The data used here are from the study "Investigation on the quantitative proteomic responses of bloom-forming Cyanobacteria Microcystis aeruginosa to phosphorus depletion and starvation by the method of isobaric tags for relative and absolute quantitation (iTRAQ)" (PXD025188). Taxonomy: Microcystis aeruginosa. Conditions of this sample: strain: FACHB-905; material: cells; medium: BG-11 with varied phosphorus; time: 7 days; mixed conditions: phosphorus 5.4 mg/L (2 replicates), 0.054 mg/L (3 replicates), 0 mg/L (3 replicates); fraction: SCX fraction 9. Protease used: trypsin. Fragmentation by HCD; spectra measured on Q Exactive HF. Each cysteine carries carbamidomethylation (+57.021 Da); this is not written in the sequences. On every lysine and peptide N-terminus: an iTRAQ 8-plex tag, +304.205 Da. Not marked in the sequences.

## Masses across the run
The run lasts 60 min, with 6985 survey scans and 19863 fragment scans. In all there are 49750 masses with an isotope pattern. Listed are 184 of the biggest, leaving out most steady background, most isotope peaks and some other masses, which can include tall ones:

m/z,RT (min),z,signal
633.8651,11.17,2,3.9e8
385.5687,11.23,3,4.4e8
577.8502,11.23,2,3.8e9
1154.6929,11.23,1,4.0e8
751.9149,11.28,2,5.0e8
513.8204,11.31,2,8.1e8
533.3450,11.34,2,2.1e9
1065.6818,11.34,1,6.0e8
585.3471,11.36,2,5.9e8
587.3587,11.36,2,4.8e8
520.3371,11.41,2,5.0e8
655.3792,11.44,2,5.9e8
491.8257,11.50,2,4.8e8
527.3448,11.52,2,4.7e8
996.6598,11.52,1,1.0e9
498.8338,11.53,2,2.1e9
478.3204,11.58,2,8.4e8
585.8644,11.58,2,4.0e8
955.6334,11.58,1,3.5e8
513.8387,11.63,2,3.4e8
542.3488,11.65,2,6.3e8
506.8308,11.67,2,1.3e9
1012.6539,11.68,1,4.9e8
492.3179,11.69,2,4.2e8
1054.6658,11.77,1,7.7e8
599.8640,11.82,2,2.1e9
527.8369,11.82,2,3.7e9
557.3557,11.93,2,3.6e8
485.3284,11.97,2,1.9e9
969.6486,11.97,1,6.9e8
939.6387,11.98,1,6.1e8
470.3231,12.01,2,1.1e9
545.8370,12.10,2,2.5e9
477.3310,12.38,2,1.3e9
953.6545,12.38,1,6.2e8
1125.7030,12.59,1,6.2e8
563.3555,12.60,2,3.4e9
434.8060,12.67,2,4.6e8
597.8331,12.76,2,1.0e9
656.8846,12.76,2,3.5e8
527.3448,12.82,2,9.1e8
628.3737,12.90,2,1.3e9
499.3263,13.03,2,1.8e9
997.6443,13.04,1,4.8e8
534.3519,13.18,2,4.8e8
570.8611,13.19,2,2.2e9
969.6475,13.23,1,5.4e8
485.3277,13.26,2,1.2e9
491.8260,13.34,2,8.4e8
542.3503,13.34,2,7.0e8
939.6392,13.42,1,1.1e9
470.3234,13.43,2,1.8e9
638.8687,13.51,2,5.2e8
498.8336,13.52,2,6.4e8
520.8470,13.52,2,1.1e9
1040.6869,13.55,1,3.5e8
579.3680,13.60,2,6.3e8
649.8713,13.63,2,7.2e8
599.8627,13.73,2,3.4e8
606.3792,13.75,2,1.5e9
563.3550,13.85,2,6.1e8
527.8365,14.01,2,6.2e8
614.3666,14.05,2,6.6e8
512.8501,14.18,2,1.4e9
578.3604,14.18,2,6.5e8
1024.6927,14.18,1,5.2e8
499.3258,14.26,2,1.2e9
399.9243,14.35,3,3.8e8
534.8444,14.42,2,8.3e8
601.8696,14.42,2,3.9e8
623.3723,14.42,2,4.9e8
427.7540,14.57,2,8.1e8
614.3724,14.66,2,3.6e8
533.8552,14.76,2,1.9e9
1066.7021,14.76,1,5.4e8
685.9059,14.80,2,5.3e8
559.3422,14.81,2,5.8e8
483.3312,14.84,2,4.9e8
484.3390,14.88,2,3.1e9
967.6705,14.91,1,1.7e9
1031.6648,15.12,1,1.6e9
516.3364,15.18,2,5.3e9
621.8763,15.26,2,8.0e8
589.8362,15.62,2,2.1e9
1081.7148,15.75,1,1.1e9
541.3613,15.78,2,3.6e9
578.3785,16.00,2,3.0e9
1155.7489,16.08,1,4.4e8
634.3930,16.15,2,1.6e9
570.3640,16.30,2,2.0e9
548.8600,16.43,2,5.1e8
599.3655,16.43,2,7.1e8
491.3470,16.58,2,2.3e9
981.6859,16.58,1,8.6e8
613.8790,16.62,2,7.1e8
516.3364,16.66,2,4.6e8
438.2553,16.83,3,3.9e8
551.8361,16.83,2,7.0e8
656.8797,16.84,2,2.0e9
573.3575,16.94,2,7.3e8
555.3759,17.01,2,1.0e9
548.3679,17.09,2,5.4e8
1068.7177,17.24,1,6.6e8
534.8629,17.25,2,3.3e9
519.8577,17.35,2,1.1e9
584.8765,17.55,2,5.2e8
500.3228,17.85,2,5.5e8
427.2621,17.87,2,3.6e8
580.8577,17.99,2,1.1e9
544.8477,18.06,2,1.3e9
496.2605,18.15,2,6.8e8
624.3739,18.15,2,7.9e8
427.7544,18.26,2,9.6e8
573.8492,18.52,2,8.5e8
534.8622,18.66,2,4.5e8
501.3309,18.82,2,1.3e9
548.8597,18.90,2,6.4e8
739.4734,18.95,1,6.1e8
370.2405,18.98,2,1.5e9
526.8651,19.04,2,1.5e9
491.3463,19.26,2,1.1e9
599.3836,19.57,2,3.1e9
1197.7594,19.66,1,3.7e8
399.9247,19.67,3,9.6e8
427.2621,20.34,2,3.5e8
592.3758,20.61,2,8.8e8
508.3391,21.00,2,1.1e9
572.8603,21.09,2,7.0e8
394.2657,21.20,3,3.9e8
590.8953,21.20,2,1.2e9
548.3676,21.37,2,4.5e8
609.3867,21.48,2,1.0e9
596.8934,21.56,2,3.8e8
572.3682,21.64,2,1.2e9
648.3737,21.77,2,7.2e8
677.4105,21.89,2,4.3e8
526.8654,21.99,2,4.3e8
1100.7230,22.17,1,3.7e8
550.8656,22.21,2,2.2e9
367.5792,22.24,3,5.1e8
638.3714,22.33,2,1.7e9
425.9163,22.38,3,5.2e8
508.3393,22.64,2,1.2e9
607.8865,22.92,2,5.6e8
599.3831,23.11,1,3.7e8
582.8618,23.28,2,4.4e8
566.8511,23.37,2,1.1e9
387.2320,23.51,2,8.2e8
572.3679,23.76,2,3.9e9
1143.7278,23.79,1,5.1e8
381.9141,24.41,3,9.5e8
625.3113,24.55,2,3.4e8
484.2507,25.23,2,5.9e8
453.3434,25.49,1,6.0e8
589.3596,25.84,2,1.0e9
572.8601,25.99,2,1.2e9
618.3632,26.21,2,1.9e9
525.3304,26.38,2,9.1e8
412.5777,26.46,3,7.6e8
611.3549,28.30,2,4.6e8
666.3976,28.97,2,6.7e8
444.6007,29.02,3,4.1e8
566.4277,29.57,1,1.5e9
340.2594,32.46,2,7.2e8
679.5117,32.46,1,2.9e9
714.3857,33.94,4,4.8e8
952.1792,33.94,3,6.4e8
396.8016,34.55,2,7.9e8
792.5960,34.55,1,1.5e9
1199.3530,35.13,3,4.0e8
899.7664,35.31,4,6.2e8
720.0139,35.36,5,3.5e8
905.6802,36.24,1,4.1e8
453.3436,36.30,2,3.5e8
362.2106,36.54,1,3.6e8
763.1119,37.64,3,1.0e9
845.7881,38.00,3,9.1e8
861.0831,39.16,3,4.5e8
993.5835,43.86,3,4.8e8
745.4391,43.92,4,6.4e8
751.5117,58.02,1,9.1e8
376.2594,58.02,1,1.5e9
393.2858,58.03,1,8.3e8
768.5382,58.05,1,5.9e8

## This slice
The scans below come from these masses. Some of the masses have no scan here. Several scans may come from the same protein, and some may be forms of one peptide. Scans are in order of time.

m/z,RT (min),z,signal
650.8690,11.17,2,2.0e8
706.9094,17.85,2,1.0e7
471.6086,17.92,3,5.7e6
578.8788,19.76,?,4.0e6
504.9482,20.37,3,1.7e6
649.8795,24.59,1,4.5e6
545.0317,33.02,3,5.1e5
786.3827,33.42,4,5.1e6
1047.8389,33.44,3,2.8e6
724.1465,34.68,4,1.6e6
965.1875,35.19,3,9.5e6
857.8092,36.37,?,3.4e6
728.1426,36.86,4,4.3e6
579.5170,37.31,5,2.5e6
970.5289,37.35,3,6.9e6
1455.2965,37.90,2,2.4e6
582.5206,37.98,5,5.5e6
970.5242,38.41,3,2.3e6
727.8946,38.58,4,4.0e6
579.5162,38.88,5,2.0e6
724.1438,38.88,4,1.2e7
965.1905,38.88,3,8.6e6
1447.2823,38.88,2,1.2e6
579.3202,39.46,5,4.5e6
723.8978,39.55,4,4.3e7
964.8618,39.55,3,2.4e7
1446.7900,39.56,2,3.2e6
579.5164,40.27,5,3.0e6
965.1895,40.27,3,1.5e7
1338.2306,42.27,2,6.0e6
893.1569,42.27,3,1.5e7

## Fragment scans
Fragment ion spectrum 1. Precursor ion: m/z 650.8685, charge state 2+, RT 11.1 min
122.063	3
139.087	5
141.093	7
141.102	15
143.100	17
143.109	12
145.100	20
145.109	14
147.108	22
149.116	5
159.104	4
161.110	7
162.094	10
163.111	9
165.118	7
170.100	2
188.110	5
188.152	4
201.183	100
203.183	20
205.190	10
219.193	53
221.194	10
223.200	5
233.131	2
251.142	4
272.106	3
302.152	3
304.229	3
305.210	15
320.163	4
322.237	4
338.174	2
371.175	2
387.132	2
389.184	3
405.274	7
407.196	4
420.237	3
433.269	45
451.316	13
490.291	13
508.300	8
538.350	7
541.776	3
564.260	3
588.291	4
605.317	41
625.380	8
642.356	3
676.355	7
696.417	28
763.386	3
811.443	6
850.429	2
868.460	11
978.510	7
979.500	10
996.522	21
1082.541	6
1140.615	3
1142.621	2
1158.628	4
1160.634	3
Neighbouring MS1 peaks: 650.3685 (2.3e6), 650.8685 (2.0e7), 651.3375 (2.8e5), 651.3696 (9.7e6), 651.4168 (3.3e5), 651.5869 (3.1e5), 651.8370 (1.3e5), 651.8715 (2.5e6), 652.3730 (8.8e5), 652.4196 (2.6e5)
Interpretation: QGN(deam)ASSK [high]
Ion assignments: {"305.21": "whole tag", "405.27": "a1", "433.27": "b1", "451.32": "y1", "490.29": "b2", "538.35": "y2", "588.29": "b3-NH3", "605.32": "b3", "625.38": "y3", "642.36": "p-NH3²⁺", "676.36": "b4", "696.42": "y4", "763.39": "b5", "811.44": "y5", "868.46": "y6"}

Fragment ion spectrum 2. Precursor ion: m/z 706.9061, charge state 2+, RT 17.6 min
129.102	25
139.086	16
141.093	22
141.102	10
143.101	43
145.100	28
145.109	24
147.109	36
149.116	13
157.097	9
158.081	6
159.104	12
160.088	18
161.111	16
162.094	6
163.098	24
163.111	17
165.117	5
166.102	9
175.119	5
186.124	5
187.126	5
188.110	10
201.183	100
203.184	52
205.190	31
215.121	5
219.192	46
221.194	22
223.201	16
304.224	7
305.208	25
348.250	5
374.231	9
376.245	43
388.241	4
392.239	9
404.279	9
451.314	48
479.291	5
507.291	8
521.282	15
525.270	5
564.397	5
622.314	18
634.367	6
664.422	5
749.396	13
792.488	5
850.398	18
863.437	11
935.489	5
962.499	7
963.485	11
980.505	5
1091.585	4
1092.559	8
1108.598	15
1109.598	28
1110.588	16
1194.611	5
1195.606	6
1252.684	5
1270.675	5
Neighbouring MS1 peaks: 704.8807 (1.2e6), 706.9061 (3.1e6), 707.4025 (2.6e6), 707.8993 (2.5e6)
Interpretation: SEIDNVK [fairly high]
Ion assignments: {"305.21": "whole tag", "392.24": "b1", "451.31": "y1", "521.28": "b2", "634.37": "b3", "664.42": "y3", "749.40": "b4", "863.44": "b5", "962.50": "b6"}

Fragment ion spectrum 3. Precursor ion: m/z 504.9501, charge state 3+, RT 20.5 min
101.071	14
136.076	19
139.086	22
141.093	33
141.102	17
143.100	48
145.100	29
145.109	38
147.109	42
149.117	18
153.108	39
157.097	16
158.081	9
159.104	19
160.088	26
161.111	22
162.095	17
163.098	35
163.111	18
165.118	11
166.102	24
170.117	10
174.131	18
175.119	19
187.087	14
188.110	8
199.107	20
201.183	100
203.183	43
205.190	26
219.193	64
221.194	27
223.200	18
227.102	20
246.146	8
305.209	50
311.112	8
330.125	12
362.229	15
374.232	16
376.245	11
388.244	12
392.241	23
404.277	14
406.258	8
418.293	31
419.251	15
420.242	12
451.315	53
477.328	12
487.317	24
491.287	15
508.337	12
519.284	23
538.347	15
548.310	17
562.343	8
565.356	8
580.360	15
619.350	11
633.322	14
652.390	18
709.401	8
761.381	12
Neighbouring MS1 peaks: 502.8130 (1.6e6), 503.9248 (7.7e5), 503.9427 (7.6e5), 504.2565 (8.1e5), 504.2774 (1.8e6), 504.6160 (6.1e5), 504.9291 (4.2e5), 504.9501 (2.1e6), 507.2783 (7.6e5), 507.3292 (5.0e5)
Interpretation: WGASPEEK as its M+1 isotope [medium]
Ion assignments: {"305.21": "whole tag", "451.32": "y1", "491.29": "b1", "548.31": "b2", "562.34": "y2-H2O", "580.36": "y2", "619.35": "b3", "709.40": "y3"}

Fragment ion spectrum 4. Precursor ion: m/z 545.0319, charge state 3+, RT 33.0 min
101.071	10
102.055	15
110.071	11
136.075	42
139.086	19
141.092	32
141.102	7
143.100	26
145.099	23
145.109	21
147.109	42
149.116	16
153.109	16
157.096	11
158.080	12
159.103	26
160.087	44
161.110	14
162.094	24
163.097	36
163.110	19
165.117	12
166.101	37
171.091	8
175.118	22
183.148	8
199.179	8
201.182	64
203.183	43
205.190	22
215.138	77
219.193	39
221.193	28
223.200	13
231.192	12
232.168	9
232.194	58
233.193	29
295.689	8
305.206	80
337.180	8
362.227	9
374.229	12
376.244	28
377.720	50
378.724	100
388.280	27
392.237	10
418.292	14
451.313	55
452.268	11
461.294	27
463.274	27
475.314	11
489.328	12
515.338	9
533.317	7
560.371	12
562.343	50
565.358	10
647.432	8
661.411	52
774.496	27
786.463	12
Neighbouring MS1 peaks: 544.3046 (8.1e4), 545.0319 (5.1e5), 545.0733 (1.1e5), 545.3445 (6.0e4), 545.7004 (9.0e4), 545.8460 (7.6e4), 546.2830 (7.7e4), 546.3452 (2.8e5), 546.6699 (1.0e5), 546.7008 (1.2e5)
Interpretation: SAVVLIVKPV [high]
Ion assignments: {"215.14": "y2", "305.21": "whole tag", "392.24": "b1", "463.27": "b2", "562.34": "b3", "647.43": "y3", "661.41": "b4", "774.50": "b5"}

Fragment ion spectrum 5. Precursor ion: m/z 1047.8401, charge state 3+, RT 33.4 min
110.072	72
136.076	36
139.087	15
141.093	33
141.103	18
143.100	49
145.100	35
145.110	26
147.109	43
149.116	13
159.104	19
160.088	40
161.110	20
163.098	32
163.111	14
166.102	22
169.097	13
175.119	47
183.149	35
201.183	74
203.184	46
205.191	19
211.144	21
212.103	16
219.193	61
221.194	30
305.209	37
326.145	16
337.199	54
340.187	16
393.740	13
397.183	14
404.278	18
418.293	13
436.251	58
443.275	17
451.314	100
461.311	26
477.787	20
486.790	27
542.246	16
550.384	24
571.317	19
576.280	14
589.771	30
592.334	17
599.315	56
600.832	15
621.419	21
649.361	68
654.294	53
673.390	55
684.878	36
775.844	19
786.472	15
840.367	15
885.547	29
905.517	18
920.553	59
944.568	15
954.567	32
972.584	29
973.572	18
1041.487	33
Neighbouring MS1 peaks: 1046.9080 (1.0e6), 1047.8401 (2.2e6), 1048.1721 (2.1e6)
Interpretation: MYPETDHEWGEPLESDPAMAVK as its M+1 isotope [high]
Ion assignments: {"110.07": "H immonium", "136.08": "Y immonium", "305.21": "whole tag", "340.19": "internal EPL", "436.25": "b1", "451.31": "y1", "542.25": "internal PLESD", "550.38": "y2", "571.32": "a2", "589.77": "b7²⁺", "599.32": "b2", "621.42": "y3", "654.29": "b8²⁺", "775.84": "b10²⁺", "840.37": "b11²⁺", "920.55": "y6", "1041.49": "b6"}

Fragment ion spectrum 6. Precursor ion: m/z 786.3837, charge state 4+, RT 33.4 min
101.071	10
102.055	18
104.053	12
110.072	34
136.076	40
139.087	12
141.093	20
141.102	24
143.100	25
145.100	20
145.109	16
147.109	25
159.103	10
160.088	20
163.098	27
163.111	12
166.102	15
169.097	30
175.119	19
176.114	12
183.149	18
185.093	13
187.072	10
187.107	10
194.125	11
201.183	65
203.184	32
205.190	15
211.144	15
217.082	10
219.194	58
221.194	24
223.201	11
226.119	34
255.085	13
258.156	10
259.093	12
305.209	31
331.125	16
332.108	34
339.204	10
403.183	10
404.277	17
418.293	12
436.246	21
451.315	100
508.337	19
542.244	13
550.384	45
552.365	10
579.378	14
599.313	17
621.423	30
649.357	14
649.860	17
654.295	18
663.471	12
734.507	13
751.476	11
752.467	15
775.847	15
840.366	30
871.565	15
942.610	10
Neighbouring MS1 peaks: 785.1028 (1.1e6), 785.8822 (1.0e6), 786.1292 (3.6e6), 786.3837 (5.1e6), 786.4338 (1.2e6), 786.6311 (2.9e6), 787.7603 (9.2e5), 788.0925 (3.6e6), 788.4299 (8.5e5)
Interpretation: MYPETDHEWGEPLESDPAMAVK as its M+2 isotope [fairly high]
Ion assignments: {"102.06": "E immonium", "104.05": "M immonium", "110.07": "H immonium", "136.08": "Y immonium", "305.21": "whole tag", "332.11": "internal ESD", "436.25": "b1", "451.32": "y1", "542.24": "internal PLESD", "550.38": "y2", "599.31": "b2", "621.42": "y3", "654.30": "b8²⁺", "752.47": "y4", "775.85": "b10²⁺", "840.37": "b11²⁺"}

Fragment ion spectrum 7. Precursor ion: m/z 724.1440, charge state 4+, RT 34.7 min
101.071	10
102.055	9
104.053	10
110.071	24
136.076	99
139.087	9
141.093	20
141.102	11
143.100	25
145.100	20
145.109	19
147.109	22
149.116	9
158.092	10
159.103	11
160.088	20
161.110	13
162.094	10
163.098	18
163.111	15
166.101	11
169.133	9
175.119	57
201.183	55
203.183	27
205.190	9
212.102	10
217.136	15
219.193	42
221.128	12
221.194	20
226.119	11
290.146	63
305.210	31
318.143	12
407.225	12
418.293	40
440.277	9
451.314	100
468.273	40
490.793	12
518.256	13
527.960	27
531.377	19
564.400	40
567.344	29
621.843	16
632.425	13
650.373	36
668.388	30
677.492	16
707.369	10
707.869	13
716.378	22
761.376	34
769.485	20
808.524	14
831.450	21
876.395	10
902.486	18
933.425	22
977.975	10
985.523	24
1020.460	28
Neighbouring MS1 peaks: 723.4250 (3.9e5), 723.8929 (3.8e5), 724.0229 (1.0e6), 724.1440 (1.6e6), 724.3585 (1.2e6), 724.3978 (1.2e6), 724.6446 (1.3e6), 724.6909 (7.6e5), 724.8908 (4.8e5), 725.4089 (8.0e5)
Interpretation: IITHPNFN(deam)GNTLDN(deam)DIMLIK [low]; or IITHPNFN(deam)GN(deam)TLDNDIMLIK [very low]; or IITHPNFN(deam)GNTLDNDIMLIK as its M+1 isotope [very low]
Ion assignments, assuming the first: {"104.05": "M immonium", "110.07": "H immonium", "305.21": "whole tag", "418.29": "b1", "451.31": "y1", "490.79": "b6²⁺", "531.38": "b2", "564.40": "y2", "621.84": "b8²⁺", "632.43": "b3", "677.49": "y3", "707.37": "b10²⁺", "707.87": "b10²⁺ isotope", "769.49": "b4", "808.52": "y4", "977.98": "b15-H2O²⁺"}

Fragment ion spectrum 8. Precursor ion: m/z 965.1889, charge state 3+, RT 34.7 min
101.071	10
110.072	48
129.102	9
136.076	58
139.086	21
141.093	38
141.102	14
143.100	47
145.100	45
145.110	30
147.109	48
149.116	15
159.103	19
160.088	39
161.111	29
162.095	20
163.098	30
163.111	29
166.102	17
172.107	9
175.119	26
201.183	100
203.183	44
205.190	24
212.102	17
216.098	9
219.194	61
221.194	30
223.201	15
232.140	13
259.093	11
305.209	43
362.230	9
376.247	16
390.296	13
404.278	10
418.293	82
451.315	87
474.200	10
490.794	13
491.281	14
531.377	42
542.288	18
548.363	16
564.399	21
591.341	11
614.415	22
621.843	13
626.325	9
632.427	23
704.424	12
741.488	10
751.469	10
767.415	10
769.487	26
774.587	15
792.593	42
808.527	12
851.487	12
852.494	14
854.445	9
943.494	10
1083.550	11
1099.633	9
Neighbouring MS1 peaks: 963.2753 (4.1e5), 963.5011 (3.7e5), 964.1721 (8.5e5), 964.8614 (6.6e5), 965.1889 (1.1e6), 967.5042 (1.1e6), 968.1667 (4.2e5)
Interpretation: IITHPNFN(deam)GN(deam)TLDNDIMLIK [low]; or IITHPNFN(deam)GNTLDN(deam)DIMLIK [very low]
Ion assignments, assuming the first: {"110.07": "H immonium", "305.21": "whole tag", "376.25": "b4-H2O²⁺", "390.30": "a1", "418.29": "b1", "451.32": "y1", "474.20": "internal PNFN(deam)", "490.79": "b6²⁺", "531.38": "b2", "564.40": "y2", "614.42": "b3-H2O", "621.84": "b8²⁺", "632.43": "b3", "741.49": "a4", "751.47": "b4-H2O", "769.49": "b4", "808.53": "y4"}

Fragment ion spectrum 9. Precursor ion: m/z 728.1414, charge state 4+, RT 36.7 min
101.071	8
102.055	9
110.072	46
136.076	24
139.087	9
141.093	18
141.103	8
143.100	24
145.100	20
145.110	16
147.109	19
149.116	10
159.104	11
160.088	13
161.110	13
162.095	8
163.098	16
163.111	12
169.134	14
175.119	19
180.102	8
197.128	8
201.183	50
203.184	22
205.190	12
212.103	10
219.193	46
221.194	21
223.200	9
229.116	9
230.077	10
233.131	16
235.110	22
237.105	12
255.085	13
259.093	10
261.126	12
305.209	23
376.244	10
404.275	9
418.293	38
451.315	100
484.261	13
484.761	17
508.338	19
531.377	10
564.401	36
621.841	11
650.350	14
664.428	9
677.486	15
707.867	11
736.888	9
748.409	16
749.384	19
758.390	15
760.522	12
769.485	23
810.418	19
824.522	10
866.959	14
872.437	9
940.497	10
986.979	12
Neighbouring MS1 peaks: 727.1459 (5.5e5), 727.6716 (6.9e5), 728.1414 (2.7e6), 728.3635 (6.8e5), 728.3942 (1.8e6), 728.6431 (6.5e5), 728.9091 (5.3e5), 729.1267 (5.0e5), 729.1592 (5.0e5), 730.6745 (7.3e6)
Interpretation: IITHPNFN(deam)GN(deam)TLDNDIM(ox)LIK [medium]; or IITHPN(deam)FNGN(deam)TLDNDIM(ox)LIK [very low]
Ion assignments, assuming the first: {"110.07": "H immonium", "305.21": "whole tag", "376.24": "b4-H2O²⁺", "418.29": "b1", "451.32": "y1", "531.38": "b2", "564.40": "y2", "621.84": "b8²⁺", "650.35": "b9²⁺", "677.49": "y3", "707.87": "b10²⁺", "748.41": "y10²⁺", "749.38": "b11-H2O²⁺", "758.39": "b11²⁺", "760.52": "y4-CH4SO", "769.49": "b4", "824.52": "y4", "872.44": "b13²⁺", "986.98": "b15²⁺"}

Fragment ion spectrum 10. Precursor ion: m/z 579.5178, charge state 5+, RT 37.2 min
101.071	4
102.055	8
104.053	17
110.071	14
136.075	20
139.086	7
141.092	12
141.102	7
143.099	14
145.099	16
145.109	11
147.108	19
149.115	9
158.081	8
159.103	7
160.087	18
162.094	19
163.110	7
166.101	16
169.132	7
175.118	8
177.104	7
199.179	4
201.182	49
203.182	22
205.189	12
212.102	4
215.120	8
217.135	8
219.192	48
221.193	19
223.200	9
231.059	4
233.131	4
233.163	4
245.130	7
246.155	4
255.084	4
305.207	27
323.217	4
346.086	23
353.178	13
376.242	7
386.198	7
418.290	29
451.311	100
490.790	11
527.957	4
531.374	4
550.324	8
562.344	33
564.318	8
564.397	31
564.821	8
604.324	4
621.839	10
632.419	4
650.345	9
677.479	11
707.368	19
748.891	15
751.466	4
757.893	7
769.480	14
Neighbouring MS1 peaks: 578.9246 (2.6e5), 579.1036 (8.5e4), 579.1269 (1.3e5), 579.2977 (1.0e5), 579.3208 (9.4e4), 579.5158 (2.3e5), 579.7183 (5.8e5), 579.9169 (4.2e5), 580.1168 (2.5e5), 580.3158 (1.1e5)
Interpretation: IITHPNFN(deam)GNTLDNDIMLIK as its M+1 isotope [low]; or IITHPNFN(deam)GNTLDN(deam)DIMLIK [very low]
Ion assignments, assuming the first: {"104.05": "M immonium", "110.07": "H immonium", "305.21": "whole tag", "376.24": "b4-H2O²⁺", "386.20": "internal GNTL", "418.29": "b1", "451.31": "y1", "490.79": "b6²⁺", "531.37": "b2", "564.32": "b7²⁺", "564.40": "y2", "564.82": "b7²⁺ isotope", "621.84": "b8²⁺", "632.42": "b3", "650.35": "b9²⁺", "677.48": "y3", "707.37": "b10²⁺", "748.89": "b11-H2O²⁺", "751.47": "b4-H2O", "757.89": "b11²⁺", "769.48": "b4"}

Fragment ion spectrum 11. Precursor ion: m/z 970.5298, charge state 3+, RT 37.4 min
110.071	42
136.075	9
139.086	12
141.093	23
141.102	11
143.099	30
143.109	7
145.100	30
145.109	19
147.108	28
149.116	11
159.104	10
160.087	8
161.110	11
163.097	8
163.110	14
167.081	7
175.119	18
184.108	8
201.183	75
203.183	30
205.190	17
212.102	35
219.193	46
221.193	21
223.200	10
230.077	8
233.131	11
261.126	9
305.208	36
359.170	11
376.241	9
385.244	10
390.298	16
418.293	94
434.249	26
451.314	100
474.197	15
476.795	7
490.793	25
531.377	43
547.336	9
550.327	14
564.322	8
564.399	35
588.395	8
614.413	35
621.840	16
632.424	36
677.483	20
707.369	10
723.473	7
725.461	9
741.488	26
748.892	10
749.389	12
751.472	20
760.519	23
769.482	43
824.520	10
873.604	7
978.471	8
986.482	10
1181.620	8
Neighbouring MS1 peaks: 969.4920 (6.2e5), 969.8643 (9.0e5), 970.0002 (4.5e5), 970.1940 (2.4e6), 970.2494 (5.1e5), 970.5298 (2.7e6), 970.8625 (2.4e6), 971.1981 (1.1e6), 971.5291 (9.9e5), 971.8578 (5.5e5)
Interpretation: IITHPNFN(deam)GNTLDNDIM(ox)LIK as its M+1 isotope [fairly high]
Ion assignments: {"110.07": "H immonium", "184.11": "internal PN-CO", "212.10": "internal PN", "230.08": "internal DN", "233.13": "internal IM(ox)-CO", "261.13": "internal IM(ox)", "305.21": "whole tag", "359.17": "internal PNF", "376.24": "b4-H2O²⁺", "385.24": "b4²⁺", "390.30": "a1", "418.29": "b1", "451.31": "y1", "474.20": "internal PNFN(deam)", "490.79": "b6²⁺", "531.38": "b2", "564.32": "b7²⁺", "564.40": "y2", "614.41": "b3-H2O", "621.84": "b8²⁺", "632.42": "b3", "677.48": "y3", "707.37": "b10²⁺", "741.49": "a4", "748.89": "b11-H2O²⁺", "749.39": "b11-NH3²⁺", "751.47": "b4-H2O", "760.52": "y4-CH4SO", "769.48": "b4", "824.52": "y4", "873.60": "y5-CH4SO", "986.48": "b15²⁺"}

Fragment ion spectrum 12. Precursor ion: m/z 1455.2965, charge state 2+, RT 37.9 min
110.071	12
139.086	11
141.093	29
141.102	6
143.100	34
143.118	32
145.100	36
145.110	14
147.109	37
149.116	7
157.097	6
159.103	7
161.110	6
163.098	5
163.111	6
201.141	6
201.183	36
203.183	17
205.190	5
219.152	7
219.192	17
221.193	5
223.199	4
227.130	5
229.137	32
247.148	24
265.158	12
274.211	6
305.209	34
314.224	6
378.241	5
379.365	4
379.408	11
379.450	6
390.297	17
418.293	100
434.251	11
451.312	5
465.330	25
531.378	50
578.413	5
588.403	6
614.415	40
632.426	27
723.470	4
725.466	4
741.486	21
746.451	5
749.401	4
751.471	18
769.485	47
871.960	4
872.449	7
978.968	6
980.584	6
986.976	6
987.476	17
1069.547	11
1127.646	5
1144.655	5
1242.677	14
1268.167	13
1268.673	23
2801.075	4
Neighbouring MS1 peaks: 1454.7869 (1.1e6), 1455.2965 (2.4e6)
Interpretation: IITHPNFN(deam)GNTLDNDIM(ox)LIK as its M+1 isotope [medium]; or IITHPNFNGNTLDNDIM(ox)LIK as its M+2 isotope [very low]
Ion assignments, assuming the first: {"110.07": "H immonium", "305.21": "whole tag", "390.30": "a1", "418.29": "b1", "451.31": "y1", "531.38": "b2", "614.42": "b3-H2O", "632.43": "b3", "741.49": "a4", "751.47": "b4-H2O", "769.49": "b4", "871.96": "b13²⁺", "980.58": "b6", "1127.65": "b7", "1242.68": "b8"}

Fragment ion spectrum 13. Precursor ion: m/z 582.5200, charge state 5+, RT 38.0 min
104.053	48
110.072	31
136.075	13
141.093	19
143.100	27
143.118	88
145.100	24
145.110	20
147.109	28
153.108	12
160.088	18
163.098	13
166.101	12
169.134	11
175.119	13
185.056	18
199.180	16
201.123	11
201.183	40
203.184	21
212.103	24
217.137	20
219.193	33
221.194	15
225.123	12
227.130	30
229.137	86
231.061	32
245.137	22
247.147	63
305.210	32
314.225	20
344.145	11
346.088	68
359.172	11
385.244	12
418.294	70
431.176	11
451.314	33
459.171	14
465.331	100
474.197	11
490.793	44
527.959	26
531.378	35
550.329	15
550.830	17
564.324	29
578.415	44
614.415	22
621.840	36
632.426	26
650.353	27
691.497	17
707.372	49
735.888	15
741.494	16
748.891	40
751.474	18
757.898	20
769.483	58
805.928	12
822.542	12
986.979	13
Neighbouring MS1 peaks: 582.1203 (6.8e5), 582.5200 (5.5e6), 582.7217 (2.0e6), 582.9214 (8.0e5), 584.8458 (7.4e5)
Interpretation: IITHPNFN(deam)GNTLDNDIM(ox)LIK [high]
Ion assignments: {"104.05": "M immonium", "110.07": "H immonium", "305.21": "whole tag", "359.17": "internal PNF", "385.24": "b4²⁺", "418.29": "b1", "451.31": "y1", "474.20": "internal PNFN(deam)", "490.79": "b6²⁺", "531.38": "b2", "564.32": "b7²⁺", "614.42": "b3-H2O", "621.84": "b8²⁺", "632.43": "b3", "650.35": "b9²⁺", "707.37": "b10²⁺", "748.89": "b11-H2O²⁺", "751.47": "b4-H2O", "757.90": "b11²⁺", "769.48": "b4", "805.93": "b12-NH3²⁺"}

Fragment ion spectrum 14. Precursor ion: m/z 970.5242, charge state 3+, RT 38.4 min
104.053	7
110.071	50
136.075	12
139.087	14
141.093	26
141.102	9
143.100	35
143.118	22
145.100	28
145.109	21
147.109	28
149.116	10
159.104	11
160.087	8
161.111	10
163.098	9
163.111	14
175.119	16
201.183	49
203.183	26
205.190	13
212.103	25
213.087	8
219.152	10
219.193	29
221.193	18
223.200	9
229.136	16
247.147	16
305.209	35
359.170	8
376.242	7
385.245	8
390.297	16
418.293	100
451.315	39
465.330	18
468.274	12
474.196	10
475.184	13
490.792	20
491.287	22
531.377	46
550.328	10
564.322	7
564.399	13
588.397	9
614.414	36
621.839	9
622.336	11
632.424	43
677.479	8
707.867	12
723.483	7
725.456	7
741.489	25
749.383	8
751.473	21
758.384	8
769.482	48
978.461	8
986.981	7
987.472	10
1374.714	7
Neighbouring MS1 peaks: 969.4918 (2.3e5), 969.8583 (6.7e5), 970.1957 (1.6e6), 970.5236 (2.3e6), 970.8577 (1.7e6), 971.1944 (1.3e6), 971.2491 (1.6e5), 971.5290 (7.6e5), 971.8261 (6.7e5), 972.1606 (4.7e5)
Relative to scan 13, the neutral mass is about 0.99 Da heavier. Recurring here: scan 13's b2, b3, b4, b4²⁺, b6²⁺, b7²⁺, b8²⁺ and y1. Moved by the same mass, divided by the ion's charge: scan 13's b10²⁺ to 707.87, b11²⁺ to 758.38.
Interpretation: IITHPNFN(deam)GN(deam)TLDNDIM(ox)LIK [fairly high]
Ion assignments: {"104.05": "M immonium", "110.07": "H immonium", "212.10": "internal PN", "305.21": "whole tag", "359.17": "internal PNF", "376.24": "b4-H2O²⁺", "385.25": "b4²⁺", "390.30": "a1", "418.29": "b1", "451.32": "y1", "474.20": "internal PNFN(deam)", "490.79": "b6²⁺", "531.38": "b2", "564.32": "b7²⁺", "564.40": "y2", "614.41": "b3-H2O", "621.84": "b8²⁺", "622.34": "b8²⁺ isotope", "632.42": "b3", "677.48": "y3", "707.87": "b10²⁺", "741.49": "a4", "749.38": "b11-H2O²⁺", "751.47": "b4-H2O", "758.38": "b11²⁺", "769.48": "b4", "978.46": "b15-NH3²⁺", "986.98": "b15²⁺"}

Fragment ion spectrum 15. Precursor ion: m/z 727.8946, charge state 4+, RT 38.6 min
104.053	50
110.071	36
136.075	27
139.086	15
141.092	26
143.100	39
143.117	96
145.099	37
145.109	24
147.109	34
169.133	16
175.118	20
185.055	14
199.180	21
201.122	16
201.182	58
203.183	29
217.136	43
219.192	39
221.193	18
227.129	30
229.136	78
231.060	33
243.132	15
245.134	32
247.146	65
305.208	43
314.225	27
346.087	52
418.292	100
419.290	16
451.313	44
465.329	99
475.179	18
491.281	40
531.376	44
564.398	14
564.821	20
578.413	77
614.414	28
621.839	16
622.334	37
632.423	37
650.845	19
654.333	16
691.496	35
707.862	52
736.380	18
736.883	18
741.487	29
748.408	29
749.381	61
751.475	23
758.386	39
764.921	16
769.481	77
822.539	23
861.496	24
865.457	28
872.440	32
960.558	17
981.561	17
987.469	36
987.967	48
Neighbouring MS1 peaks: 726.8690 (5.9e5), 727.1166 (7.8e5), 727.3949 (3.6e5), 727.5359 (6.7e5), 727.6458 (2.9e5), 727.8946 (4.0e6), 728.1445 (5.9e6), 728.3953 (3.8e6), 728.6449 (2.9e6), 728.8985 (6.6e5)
Same neutral mass as scan 13, in a different charge state. A modification may sit on another residue here, which would move the fragments between the two sites. Shared peaks include scan 13's b1, b2, b3, b4, b8²⁺ and y1.
Interpretation: IITHPN(deam)FNGNTLDNDIM(ox)LIK [fairly high]
Ion assignments: {"104.05": "M immonium", "110.07": "H immonium", "305.21": "whole tag", "418.29": "b1", "451.31": "y1", "491.28": "b6²⁺", "531.38": "b2", "564.40": "y2", "564.82": "b7²⁺", "614.41": "b3-H2O", "621.84": "b8²⁺", "632.42": "b3", "741.49": "a4", "748.41": "y10²⁺", "749.38": "b11-NH3²⁺", "751.48": "b4-H2O", "769.48": "b4", "981.56": "b6"}

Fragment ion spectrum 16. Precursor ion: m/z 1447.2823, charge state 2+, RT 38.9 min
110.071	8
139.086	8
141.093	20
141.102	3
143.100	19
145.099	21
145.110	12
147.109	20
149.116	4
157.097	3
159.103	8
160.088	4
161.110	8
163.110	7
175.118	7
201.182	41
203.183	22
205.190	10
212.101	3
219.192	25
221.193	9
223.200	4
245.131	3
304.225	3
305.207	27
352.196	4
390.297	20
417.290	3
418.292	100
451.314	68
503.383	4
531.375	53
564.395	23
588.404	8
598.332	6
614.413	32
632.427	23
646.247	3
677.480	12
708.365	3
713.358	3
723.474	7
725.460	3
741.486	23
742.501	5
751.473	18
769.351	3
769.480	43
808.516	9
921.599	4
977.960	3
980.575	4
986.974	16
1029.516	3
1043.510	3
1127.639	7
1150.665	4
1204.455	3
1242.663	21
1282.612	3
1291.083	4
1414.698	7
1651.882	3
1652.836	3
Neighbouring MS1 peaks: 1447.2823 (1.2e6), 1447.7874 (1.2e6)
Against scan 15, this peptide measures about 15.00 Da lighter. The peaks in common include that scan's b1, b2, b3, b4, y1 and y2.
Interpretation: IITHPNFN(deam)GN(deam)TLDNDIMLIK [high]
Ion assignments: {"110.07": "H immonium", "212.10": "internal PN", "245.13": "internal IM", "305.21": "whole tag", "352.20": "internal ITH", "390.30": "a1", "418.29": "b1", "451.31": "y1", "503.38": "a2", "531.38": "b2", "564.40": "y2", "614.41": "b3-H2O", "632.43": "b3", "677.48": "y3", "741.49": "a4", "751.47": "b4-H2O", "769.48": "b4", "808.52": "y4", "921.60": "y5", "977.96": "b15-H2O²⁺", "980.58": "b6", "986.97": "b15²⁺", "1043.51": "b16²⁺", "1127.64": "b7", "1150.67": "y7", "1242.66": "b8", "1414.70": "b10", "1651.88": "y12"}

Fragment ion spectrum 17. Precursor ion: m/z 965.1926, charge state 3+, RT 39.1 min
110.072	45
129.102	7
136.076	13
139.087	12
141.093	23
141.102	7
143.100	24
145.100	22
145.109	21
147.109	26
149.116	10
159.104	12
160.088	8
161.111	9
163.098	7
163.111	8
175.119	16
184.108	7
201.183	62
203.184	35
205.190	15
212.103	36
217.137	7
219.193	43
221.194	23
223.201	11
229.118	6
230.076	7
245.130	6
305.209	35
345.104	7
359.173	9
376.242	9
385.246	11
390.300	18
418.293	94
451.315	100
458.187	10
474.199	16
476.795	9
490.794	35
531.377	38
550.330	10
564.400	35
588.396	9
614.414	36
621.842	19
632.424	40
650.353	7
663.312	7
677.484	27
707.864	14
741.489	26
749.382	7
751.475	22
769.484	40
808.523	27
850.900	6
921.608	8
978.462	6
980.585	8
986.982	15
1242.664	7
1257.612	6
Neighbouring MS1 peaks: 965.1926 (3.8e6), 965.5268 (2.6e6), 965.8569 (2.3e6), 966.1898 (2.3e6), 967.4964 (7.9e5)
Same neutral mass as scan 16, at another charge and at about the same time. Recurring here: scan 16's b6, b8, b15²⁺, y1, y2, y3, y4 and y5.
Interpretation: IITHPNFN(deam)GN(deam)TLDNDIMLIK [fairly high]
Ion assignments: {"110.07": "H immonium", "184.11": "internal PN-CO", "212.10": "internal PN", "217.14": "internal IM-CO", "229.12": "internal LD", "230.08": "internal DN", "245.13": "internal IM", "305.21": "whole tag", "345.10": "internal DND", "376.24": "b4-H2O²⁺", "385.25": "b4²⁺", "390.30": "a1", "418.29": "b1", "451.32": "y1", "458.19": "internal LDND", "474.20": "internal PNFN(deam)", "490.79": "b6²⁺", "531.38": "b2", "564.40": "y2", "614.41": "b3-H2O", "621.84": "b8²⁺", "632.42": "b3", "650.35": "b9²⁺", "677.48": "y3", "707.86": "b10²⁺", "741.49": "a4", "749.38": "b11-H2O²⁺", "751.48": "b4-H2O", "769.48": "b4", "808.52": "y4", "921.61": "y5", "978.46": "b15-NH3²⁺", "980.59": "b6", "986.98": "b15²⁺", "1242.66": "b8"}

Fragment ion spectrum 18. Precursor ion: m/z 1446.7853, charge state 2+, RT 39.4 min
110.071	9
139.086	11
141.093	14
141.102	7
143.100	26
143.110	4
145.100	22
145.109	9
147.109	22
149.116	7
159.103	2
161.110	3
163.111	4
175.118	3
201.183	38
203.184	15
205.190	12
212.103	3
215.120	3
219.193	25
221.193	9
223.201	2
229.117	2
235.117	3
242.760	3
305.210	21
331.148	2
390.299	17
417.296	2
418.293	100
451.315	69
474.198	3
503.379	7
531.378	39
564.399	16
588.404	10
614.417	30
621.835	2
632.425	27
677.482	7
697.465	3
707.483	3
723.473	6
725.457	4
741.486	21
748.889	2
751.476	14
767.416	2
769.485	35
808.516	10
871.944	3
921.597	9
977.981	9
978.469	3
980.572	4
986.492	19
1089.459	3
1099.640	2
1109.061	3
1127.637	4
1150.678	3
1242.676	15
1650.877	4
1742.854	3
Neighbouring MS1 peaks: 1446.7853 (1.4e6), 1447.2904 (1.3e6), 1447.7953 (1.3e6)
Relative to scan 16, this peptide measures about 0.99 Da lighter. Recurring here: scan 16's b7, b8, y1, y2, y3, y4, y5 and y7. Shifted by that mass, divided by the ion's charge: scan 16's b15²⁺ to 986.49, y12 to 1650.88.
Interpretation: IITHPNFN(deam)GNTLDNDIMLIK [high]
Ion assignments: {"110.07": "H immonium", "212.10": "internal PN", "229.12": "internal LD", "235.12": "internal HP", "305.21": "whole tag", "390.30": "a1", "418.29": "b1", "451.32": "y1", "474.20": "internal PNFN(deam)", "503.38": "a2", "531.38": "b2", "564.40": "y2", "614.42": "b3-H2O", "632.43": "b3", "677.48": "y3", "741.49": "a4", "748.89": "b11-H2O²⁺", "751.48": "b4-H2O", "769.49": "b4", "808.52": "y4", "871.94": "b13²⁺", "921.60": "y5", "977.98": "b15-NH3²⁺", "980.57": "b6", "986.49": "b15²⁺", "1127.64": "b7", "1150.68": "y7", "1242.68": "b8", "1650.88": "y12", "1742.85": "b13"}

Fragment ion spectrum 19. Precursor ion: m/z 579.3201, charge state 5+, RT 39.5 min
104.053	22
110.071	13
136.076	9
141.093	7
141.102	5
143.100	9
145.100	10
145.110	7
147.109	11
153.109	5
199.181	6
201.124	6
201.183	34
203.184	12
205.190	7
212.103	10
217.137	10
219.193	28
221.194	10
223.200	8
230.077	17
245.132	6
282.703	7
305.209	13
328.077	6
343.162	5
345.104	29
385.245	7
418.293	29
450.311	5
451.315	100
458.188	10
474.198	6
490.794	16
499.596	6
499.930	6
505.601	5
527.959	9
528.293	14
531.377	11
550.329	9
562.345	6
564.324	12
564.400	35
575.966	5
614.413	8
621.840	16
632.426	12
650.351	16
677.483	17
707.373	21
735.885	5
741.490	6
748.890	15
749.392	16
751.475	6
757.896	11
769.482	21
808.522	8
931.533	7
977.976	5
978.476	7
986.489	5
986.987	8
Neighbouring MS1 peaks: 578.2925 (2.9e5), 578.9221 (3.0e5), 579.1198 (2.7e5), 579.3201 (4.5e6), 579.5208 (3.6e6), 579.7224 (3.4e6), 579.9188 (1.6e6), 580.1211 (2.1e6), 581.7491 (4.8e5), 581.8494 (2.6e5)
The same neutral mass as scan 18, in a different charge state and at about the same time. Shared peaks include that scan's b2, b3, b4, b15²⁺, y1, y2, y3 and y4.
Interpretation: IITHPNFN(deam)GNTLDNDIMLIK [high]
Ion assignments: {"104.05": "M immonium", "110.07": "H immonium", "212.10": "internal PN", "217.14": "internal IM-CO", "230.08": "internal DN", "245.13": "internal IM", "282.70": "y2²⁺", "305.21": "whole tag", "343.16": "internal LDN", "345.10": "internal DND", "385.25": "b4²⁺", "418.29": "b1", "451.32": "y1", "458.19": "internal LDND", "474.20": "internal PNFN(deam)", "490.79": "b6²⁺", "531.38": "b2", "564.32": "b7²⁺", "564.40": "y2", "614.41": "b3-H2O", "621.84": "b8²⁺", "632.43": "b3", "650.35": "b9²⁺", "677.48": "y3", "707.37": "b10²⁺", "741.49": "a4", "748.89": "b11-H2O²⁺", "749.39": "b11-H2O²⁺ isotope", "751.48": "b4-H2O", "757.90": "b11²⁺", "769.48": "b4", "808.52": "y4", "977.98": "b15-NH3²⁺", "978.48": "b15-NH3²⁺ isotope", "986.49": "b15²⁺", "986.99": "b15²⁺ isotope"}

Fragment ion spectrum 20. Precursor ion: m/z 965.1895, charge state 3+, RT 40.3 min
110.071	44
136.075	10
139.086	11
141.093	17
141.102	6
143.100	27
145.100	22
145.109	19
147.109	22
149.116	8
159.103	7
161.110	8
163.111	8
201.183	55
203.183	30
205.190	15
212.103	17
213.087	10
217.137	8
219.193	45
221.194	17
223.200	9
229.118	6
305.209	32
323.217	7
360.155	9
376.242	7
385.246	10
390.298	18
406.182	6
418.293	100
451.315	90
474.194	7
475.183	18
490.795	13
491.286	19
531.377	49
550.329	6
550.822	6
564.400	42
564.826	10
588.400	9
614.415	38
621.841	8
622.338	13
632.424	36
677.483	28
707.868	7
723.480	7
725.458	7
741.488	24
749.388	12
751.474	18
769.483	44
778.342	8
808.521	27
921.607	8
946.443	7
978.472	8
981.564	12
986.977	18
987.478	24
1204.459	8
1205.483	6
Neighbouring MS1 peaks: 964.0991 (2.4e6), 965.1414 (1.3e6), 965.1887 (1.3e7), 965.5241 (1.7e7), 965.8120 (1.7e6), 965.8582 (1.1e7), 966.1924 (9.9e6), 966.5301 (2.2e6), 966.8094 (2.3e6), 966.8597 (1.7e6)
Same neutral mass as scan 16, in a different charge state. A modification may sit on another residue here, which would move the fragments between the two sites. The peaks in common include that scan's b3, b4, b15²⁺, y1, y2, y3, y4 and y5.
Interpretation: IITHPN(deam)FN(deam)GNTLDNDIMLIK [medium]; or IITHPN(deam)FNGN(deam)TLDNDIMLIK [very low]
Ion assignments, assuming the first: {"110.07": "H immonium", "213.09": "internal PN(deam)", "229.12": "internal LD", "305.21": "whole tag", "360.16": "internal PN(deam)F", "376.24": "b4-H2O²⁺", "385.25": "b4²⁺", "390.30": "a1", "418.29": "b1", "451.32": "y1", "475.18": "internal PN(deam)FN(deam)", "491.29": "b6²⁺", "531.38": "b2", "564.40": "y2", "564.83": "b7²⁺", "614.42": "b3-H2O", "622.34": "b8²⁺", "632.42": "b3", "677.48": "y3", "707.87": "b10²⁺", "741.49": "a4", "749.39": "b11-H2O²⁺", "751.47": "b4-H2O", "769.48": "b4", "808.52": "y4", "921.61": "y5", "978.47": "b15-NH3²⁺", "981.56": "b6", "986.98": "b15²⁺", "987.48": "b15²⁺ isotope"}

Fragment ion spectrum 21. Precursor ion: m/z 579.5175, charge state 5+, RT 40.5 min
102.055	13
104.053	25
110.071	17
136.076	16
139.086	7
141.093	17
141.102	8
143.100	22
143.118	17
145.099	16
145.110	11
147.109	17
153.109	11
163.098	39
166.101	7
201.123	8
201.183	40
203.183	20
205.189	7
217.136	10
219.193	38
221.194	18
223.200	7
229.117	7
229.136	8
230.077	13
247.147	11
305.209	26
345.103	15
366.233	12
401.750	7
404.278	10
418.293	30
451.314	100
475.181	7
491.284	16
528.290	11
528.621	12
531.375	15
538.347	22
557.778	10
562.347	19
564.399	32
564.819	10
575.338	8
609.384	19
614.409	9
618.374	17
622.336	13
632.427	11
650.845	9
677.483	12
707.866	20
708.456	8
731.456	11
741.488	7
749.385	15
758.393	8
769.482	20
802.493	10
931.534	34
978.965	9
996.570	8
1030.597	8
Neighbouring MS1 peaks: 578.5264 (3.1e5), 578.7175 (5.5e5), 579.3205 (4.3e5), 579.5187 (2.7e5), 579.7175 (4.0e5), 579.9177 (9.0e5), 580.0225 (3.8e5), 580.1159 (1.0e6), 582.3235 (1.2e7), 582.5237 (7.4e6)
The same neutral mass as scan 16, in a different charge state, but 2 min later. A modification may sit on another residue here, which would move the fragments between the two sites. Shared peaks include that scan's b1, b2, b3, b4, y1, y2 and y3.
Interpretation: IITHPN(deam)FN(deam)GNTLDNDIMLIK [fairly high]
Ion assignments: {"104.05": "M immonium", "110.07": "H immonium", "305.21": "whole tag", "345.10": "internal DND", "418.29": "b1", "451.31": "y1", "475.18": "internal PN(deam)FN(deam)", "491.28": "b6²⁺", "531.38": "b2", "564.40": "y2", "564.82": "b7²⁺", "614.41": "b3-H2O", "622.34": "b8²⁺", "632.43": "b3", "650.85": "b9²⁺", "677.48": "y3", "707.87": "b10²⁺", "741.49": "a4", "749.39": "b11-H2O²⁺", "758.39": "b11²⁺", "769.48": "b4"}

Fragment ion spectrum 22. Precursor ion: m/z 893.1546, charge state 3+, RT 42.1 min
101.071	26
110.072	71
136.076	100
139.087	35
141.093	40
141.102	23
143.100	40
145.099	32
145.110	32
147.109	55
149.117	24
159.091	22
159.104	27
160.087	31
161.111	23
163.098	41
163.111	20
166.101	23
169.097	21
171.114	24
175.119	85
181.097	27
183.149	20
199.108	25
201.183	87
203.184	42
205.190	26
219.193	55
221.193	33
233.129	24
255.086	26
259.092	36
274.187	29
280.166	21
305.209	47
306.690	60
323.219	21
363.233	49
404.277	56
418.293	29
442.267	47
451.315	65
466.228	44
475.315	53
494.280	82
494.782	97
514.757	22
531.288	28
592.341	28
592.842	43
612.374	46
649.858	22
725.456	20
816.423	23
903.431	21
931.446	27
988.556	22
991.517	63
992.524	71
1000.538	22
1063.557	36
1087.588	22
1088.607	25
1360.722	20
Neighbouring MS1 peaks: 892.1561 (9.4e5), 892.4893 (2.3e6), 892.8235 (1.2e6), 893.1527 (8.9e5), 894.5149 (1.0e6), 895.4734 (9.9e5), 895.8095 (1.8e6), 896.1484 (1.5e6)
Interpretation: VAHLFDLTNPTVAPYASLGEVR as its M+3 isotope [medium]; or VAHLFDLTN(deam)PTVAPYASLGEVR as its M+2 isotope [very low]
Ion assignments, assuming the first: {"110.07": "H immonium", "136.08": "Y immonium", "175.12": "y1", "274.19": "y2", "305.21": "whole tag", "306.69": "b3²⁺", "363.23": "b4²⁺", "404.28": "b1", "475.32": "b2", "494.28": "b6²⁺", "494.78": "b6²⁺ isotope", "592.34": "b8-H2O²⁺", "592.84": "b8-H2O²⁺ isotope", "612.37": "b3", "649.86": "b9-NH3²⁺", "725.46": "b4", "991.52": "y9", "992.52": "y9 isotope"}

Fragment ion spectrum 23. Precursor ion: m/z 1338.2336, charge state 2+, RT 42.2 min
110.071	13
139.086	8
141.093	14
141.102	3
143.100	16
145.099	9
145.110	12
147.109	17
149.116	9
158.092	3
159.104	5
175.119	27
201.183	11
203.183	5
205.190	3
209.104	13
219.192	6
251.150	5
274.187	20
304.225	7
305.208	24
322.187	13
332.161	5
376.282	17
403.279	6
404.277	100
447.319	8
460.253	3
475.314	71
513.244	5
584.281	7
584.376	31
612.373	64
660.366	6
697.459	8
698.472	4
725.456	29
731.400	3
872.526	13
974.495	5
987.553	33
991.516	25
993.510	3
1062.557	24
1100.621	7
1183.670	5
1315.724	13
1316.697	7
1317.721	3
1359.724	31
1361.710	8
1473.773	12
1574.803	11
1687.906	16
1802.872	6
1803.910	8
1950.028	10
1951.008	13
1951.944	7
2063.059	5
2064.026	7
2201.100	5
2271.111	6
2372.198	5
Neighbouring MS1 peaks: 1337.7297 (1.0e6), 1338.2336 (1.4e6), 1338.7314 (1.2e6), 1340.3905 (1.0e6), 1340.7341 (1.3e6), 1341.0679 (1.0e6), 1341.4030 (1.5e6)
Interpretation: VAHLFDLTNPTVAPYASLGEVR as its M+1 isotope [high]
Ion assignments: {"110.07": "H immonium", "158.09": "y1-NH3", "175.12": "y1", "209.10": "internal AH", "251.15": "internal HL", "274.19": "y2", "322.19": "internal AHL", "332.16": "internal APY", "376.28": "a1", "404.28": "b1", "447.32": "a2", "460.25": "y4", "475.31": "b2", "513.24": "internal HLFD", "584.38": "a3", "612.37": "b3", "660.37": "y6", "697.46": "a4", "725.46": "b4", "731.40": "y7", "872.53": "b5", "974.50": "y9-NH3", "987.55": "b6", "991.52": "y9", "1062.56": "y10", "1100.62": "b7", "1183.67": "b8-H2O", "1315.72": "b9", "1359.72": "y13", "1473.77": "y14", "1574.80": "y15", "1687.91": "y16", "2063.06": "y19"}

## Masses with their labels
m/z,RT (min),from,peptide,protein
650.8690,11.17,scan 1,QGN(deam)ASSK,rplD
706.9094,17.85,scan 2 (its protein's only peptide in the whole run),SEIDNVK,"KRT1 of Homo sapiens (or a close relative), a contaminant (rests on one peptide)"
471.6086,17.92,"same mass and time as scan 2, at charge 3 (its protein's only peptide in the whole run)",SEIDNVK,"KRT1 of Homo sapiens (or a close relative), a contaminant (rests on one peptide)"
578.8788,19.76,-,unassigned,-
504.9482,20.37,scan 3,WGASPEEK as its M+1 isotope (uncertain),"rplD, if the peptide is right"
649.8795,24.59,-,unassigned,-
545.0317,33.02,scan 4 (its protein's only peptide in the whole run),SAVVLIVKPV,Glycogen operon protein GlgX homolog (B0JMP4) (rests on one peptide)
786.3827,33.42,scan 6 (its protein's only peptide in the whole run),MYPETDHEWGEPLESDPAMAVK as its M+2 isotope,Putative oxidoreductase (B0JSV7) (rests on one peptide)
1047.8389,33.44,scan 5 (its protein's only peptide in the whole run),MYPETDHEWGEPLESDPAMAVK as its M+1 isotope,Putative oxidoreductase (B0JSV7) (rests on one peptide)
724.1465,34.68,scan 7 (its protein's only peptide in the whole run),IITHPNFN(deam)GNTLDN(deam)DIMLIK (modification uncertain),"Trypsin (P00761) of Sus scrofa, a contaminant (rests on one peptide)"
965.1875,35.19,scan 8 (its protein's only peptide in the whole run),IITHPNFN(deam)GN(deam)TLDNDIMLIK (only a guess),"Trypsin (P00761) of Sus scrofa, a contaminant, if the peptide is right (rests on one peptide)"
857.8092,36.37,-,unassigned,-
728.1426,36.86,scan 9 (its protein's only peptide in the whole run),IITHPNFN(deam)GN(deam)TLDNDIM(ox)LIK (site uncertain),"Trypsin (P00761) of Sus scrofa, a contaminant (rests on one peptide)"
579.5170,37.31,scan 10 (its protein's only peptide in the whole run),IITHPNFN(deam)GNTLDNDIMLIK as its M+1 isotope (uncertain),"Trypsin (P00761) of Sus scrofa, a contaminant (rests on one peptide)"
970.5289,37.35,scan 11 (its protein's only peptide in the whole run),IITHPNFN(deam)GNTLDNDIM(ox)LIK as its M+1 isotope,"Trypsin (P00761) of Sus scrofa, a contaminant (rests on one peptide)"
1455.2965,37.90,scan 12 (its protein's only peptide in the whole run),IITHPNFN(deam)GNTLDNDIM(ox)LIK as its M+1 isotope (uncertain),"Trypsin (P00761) of Sus scrofa, a contaminant (rests on one peptide)"
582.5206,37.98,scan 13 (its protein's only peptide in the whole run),IITHPNFN(deam)GNTLDNDIM(ox)LIK,"Trypsin (P00761) of Sus scrofa, a contaminant (rests on one peptide)"
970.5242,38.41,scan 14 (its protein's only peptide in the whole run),IITHPNFN(deam)GN(deam)TLDNDIM(ox)LIK,"Trypsin (P00761) of Sus scrofa, a contaminant (rests on one peptide)"
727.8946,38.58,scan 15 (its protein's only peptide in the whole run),IITHPN(deam)FNGNTLDNDIM(ox)LIK,"Trypsin (P00761) of Sus scrofa, a contaminant (rests on one peptide)"
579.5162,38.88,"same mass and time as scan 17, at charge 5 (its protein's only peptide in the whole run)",IITHPNFN(deam)GN(deam)TLDNDIMLIK,"Trypsin (P00761) of Sus scrofa, a contaminant (rests on one peptide)"
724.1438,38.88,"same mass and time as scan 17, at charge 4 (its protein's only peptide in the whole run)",IITHPNFN(deam)GN(deam)TLDNDIMLIK,"Trypsin (P00761) of Sus scrofa, a contaminant (rests on one peptide)"
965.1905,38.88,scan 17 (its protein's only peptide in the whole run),IITHPNFN(deam)GN(deam)TLDNDIMLIK,"Trypsin (P00761) of Sus scrofa, a contaminant (rests on one peptide)"
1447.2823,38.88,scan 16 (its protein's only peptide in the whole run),IITHPNFN(deam)GN(deam)TLDNDIMLIK,"Trypsin (P00761) of Sus scrofa, a contaminant (rests on one peptide)"
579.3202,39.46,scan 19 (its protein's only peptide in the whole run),IITHPNFN(deam)GNTLDNDIMLIK,"Trypsin (P00761) of Sus scrofa, a contaminant (rests on one peptide)"
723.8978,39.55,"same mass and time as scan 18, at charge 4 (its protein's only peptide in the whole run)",IITHPNFN(deam)GNTLDNDIMLIK,"Trypsin (P00761) of Sus scrofa, a contaminant (rests on one peptide)"
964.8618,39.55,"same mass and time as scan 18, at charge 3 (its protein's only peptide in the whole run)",IITHPNFN(deam)GNTLDNDIMLIK,"Trypsin (P00761) of Sus scrofa, a contaminant (rests on one peptide)"
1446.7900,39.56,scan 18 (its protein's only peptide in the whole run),IITHPNFN(deam)GNTLDNDIMLIK,"Trypsin (P00761) of Sus scrofa, a contaminant (rests on one peptide)"
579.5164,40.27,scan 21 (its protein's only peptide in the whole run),IITHPN(deam)FN(deam)GNTLDNDIMLIK,"Trypsin (P00761) of Sus scrofa, a contaminant (rests on one peptide)"
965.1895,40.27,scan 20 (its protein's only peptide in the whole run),IITHPN(deam)FN(deam)GNTLDNDIMLIK (site uncertain),"Trypsin (P00761) of Sus scrofa, a contaminant (rests on one peptide)"
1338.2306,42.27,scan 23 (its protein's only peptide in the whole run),VAHLFDLTNPTVAPYASLGEVR as its M+1 isotope,MAE_16790 (rests on one peptide)
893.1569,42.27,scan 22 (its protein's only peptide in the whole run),VAHLFDLTNPTVAPYASLGEVR as its M+3 isotope (uncertain),MAE_16790 (rests on one peptide)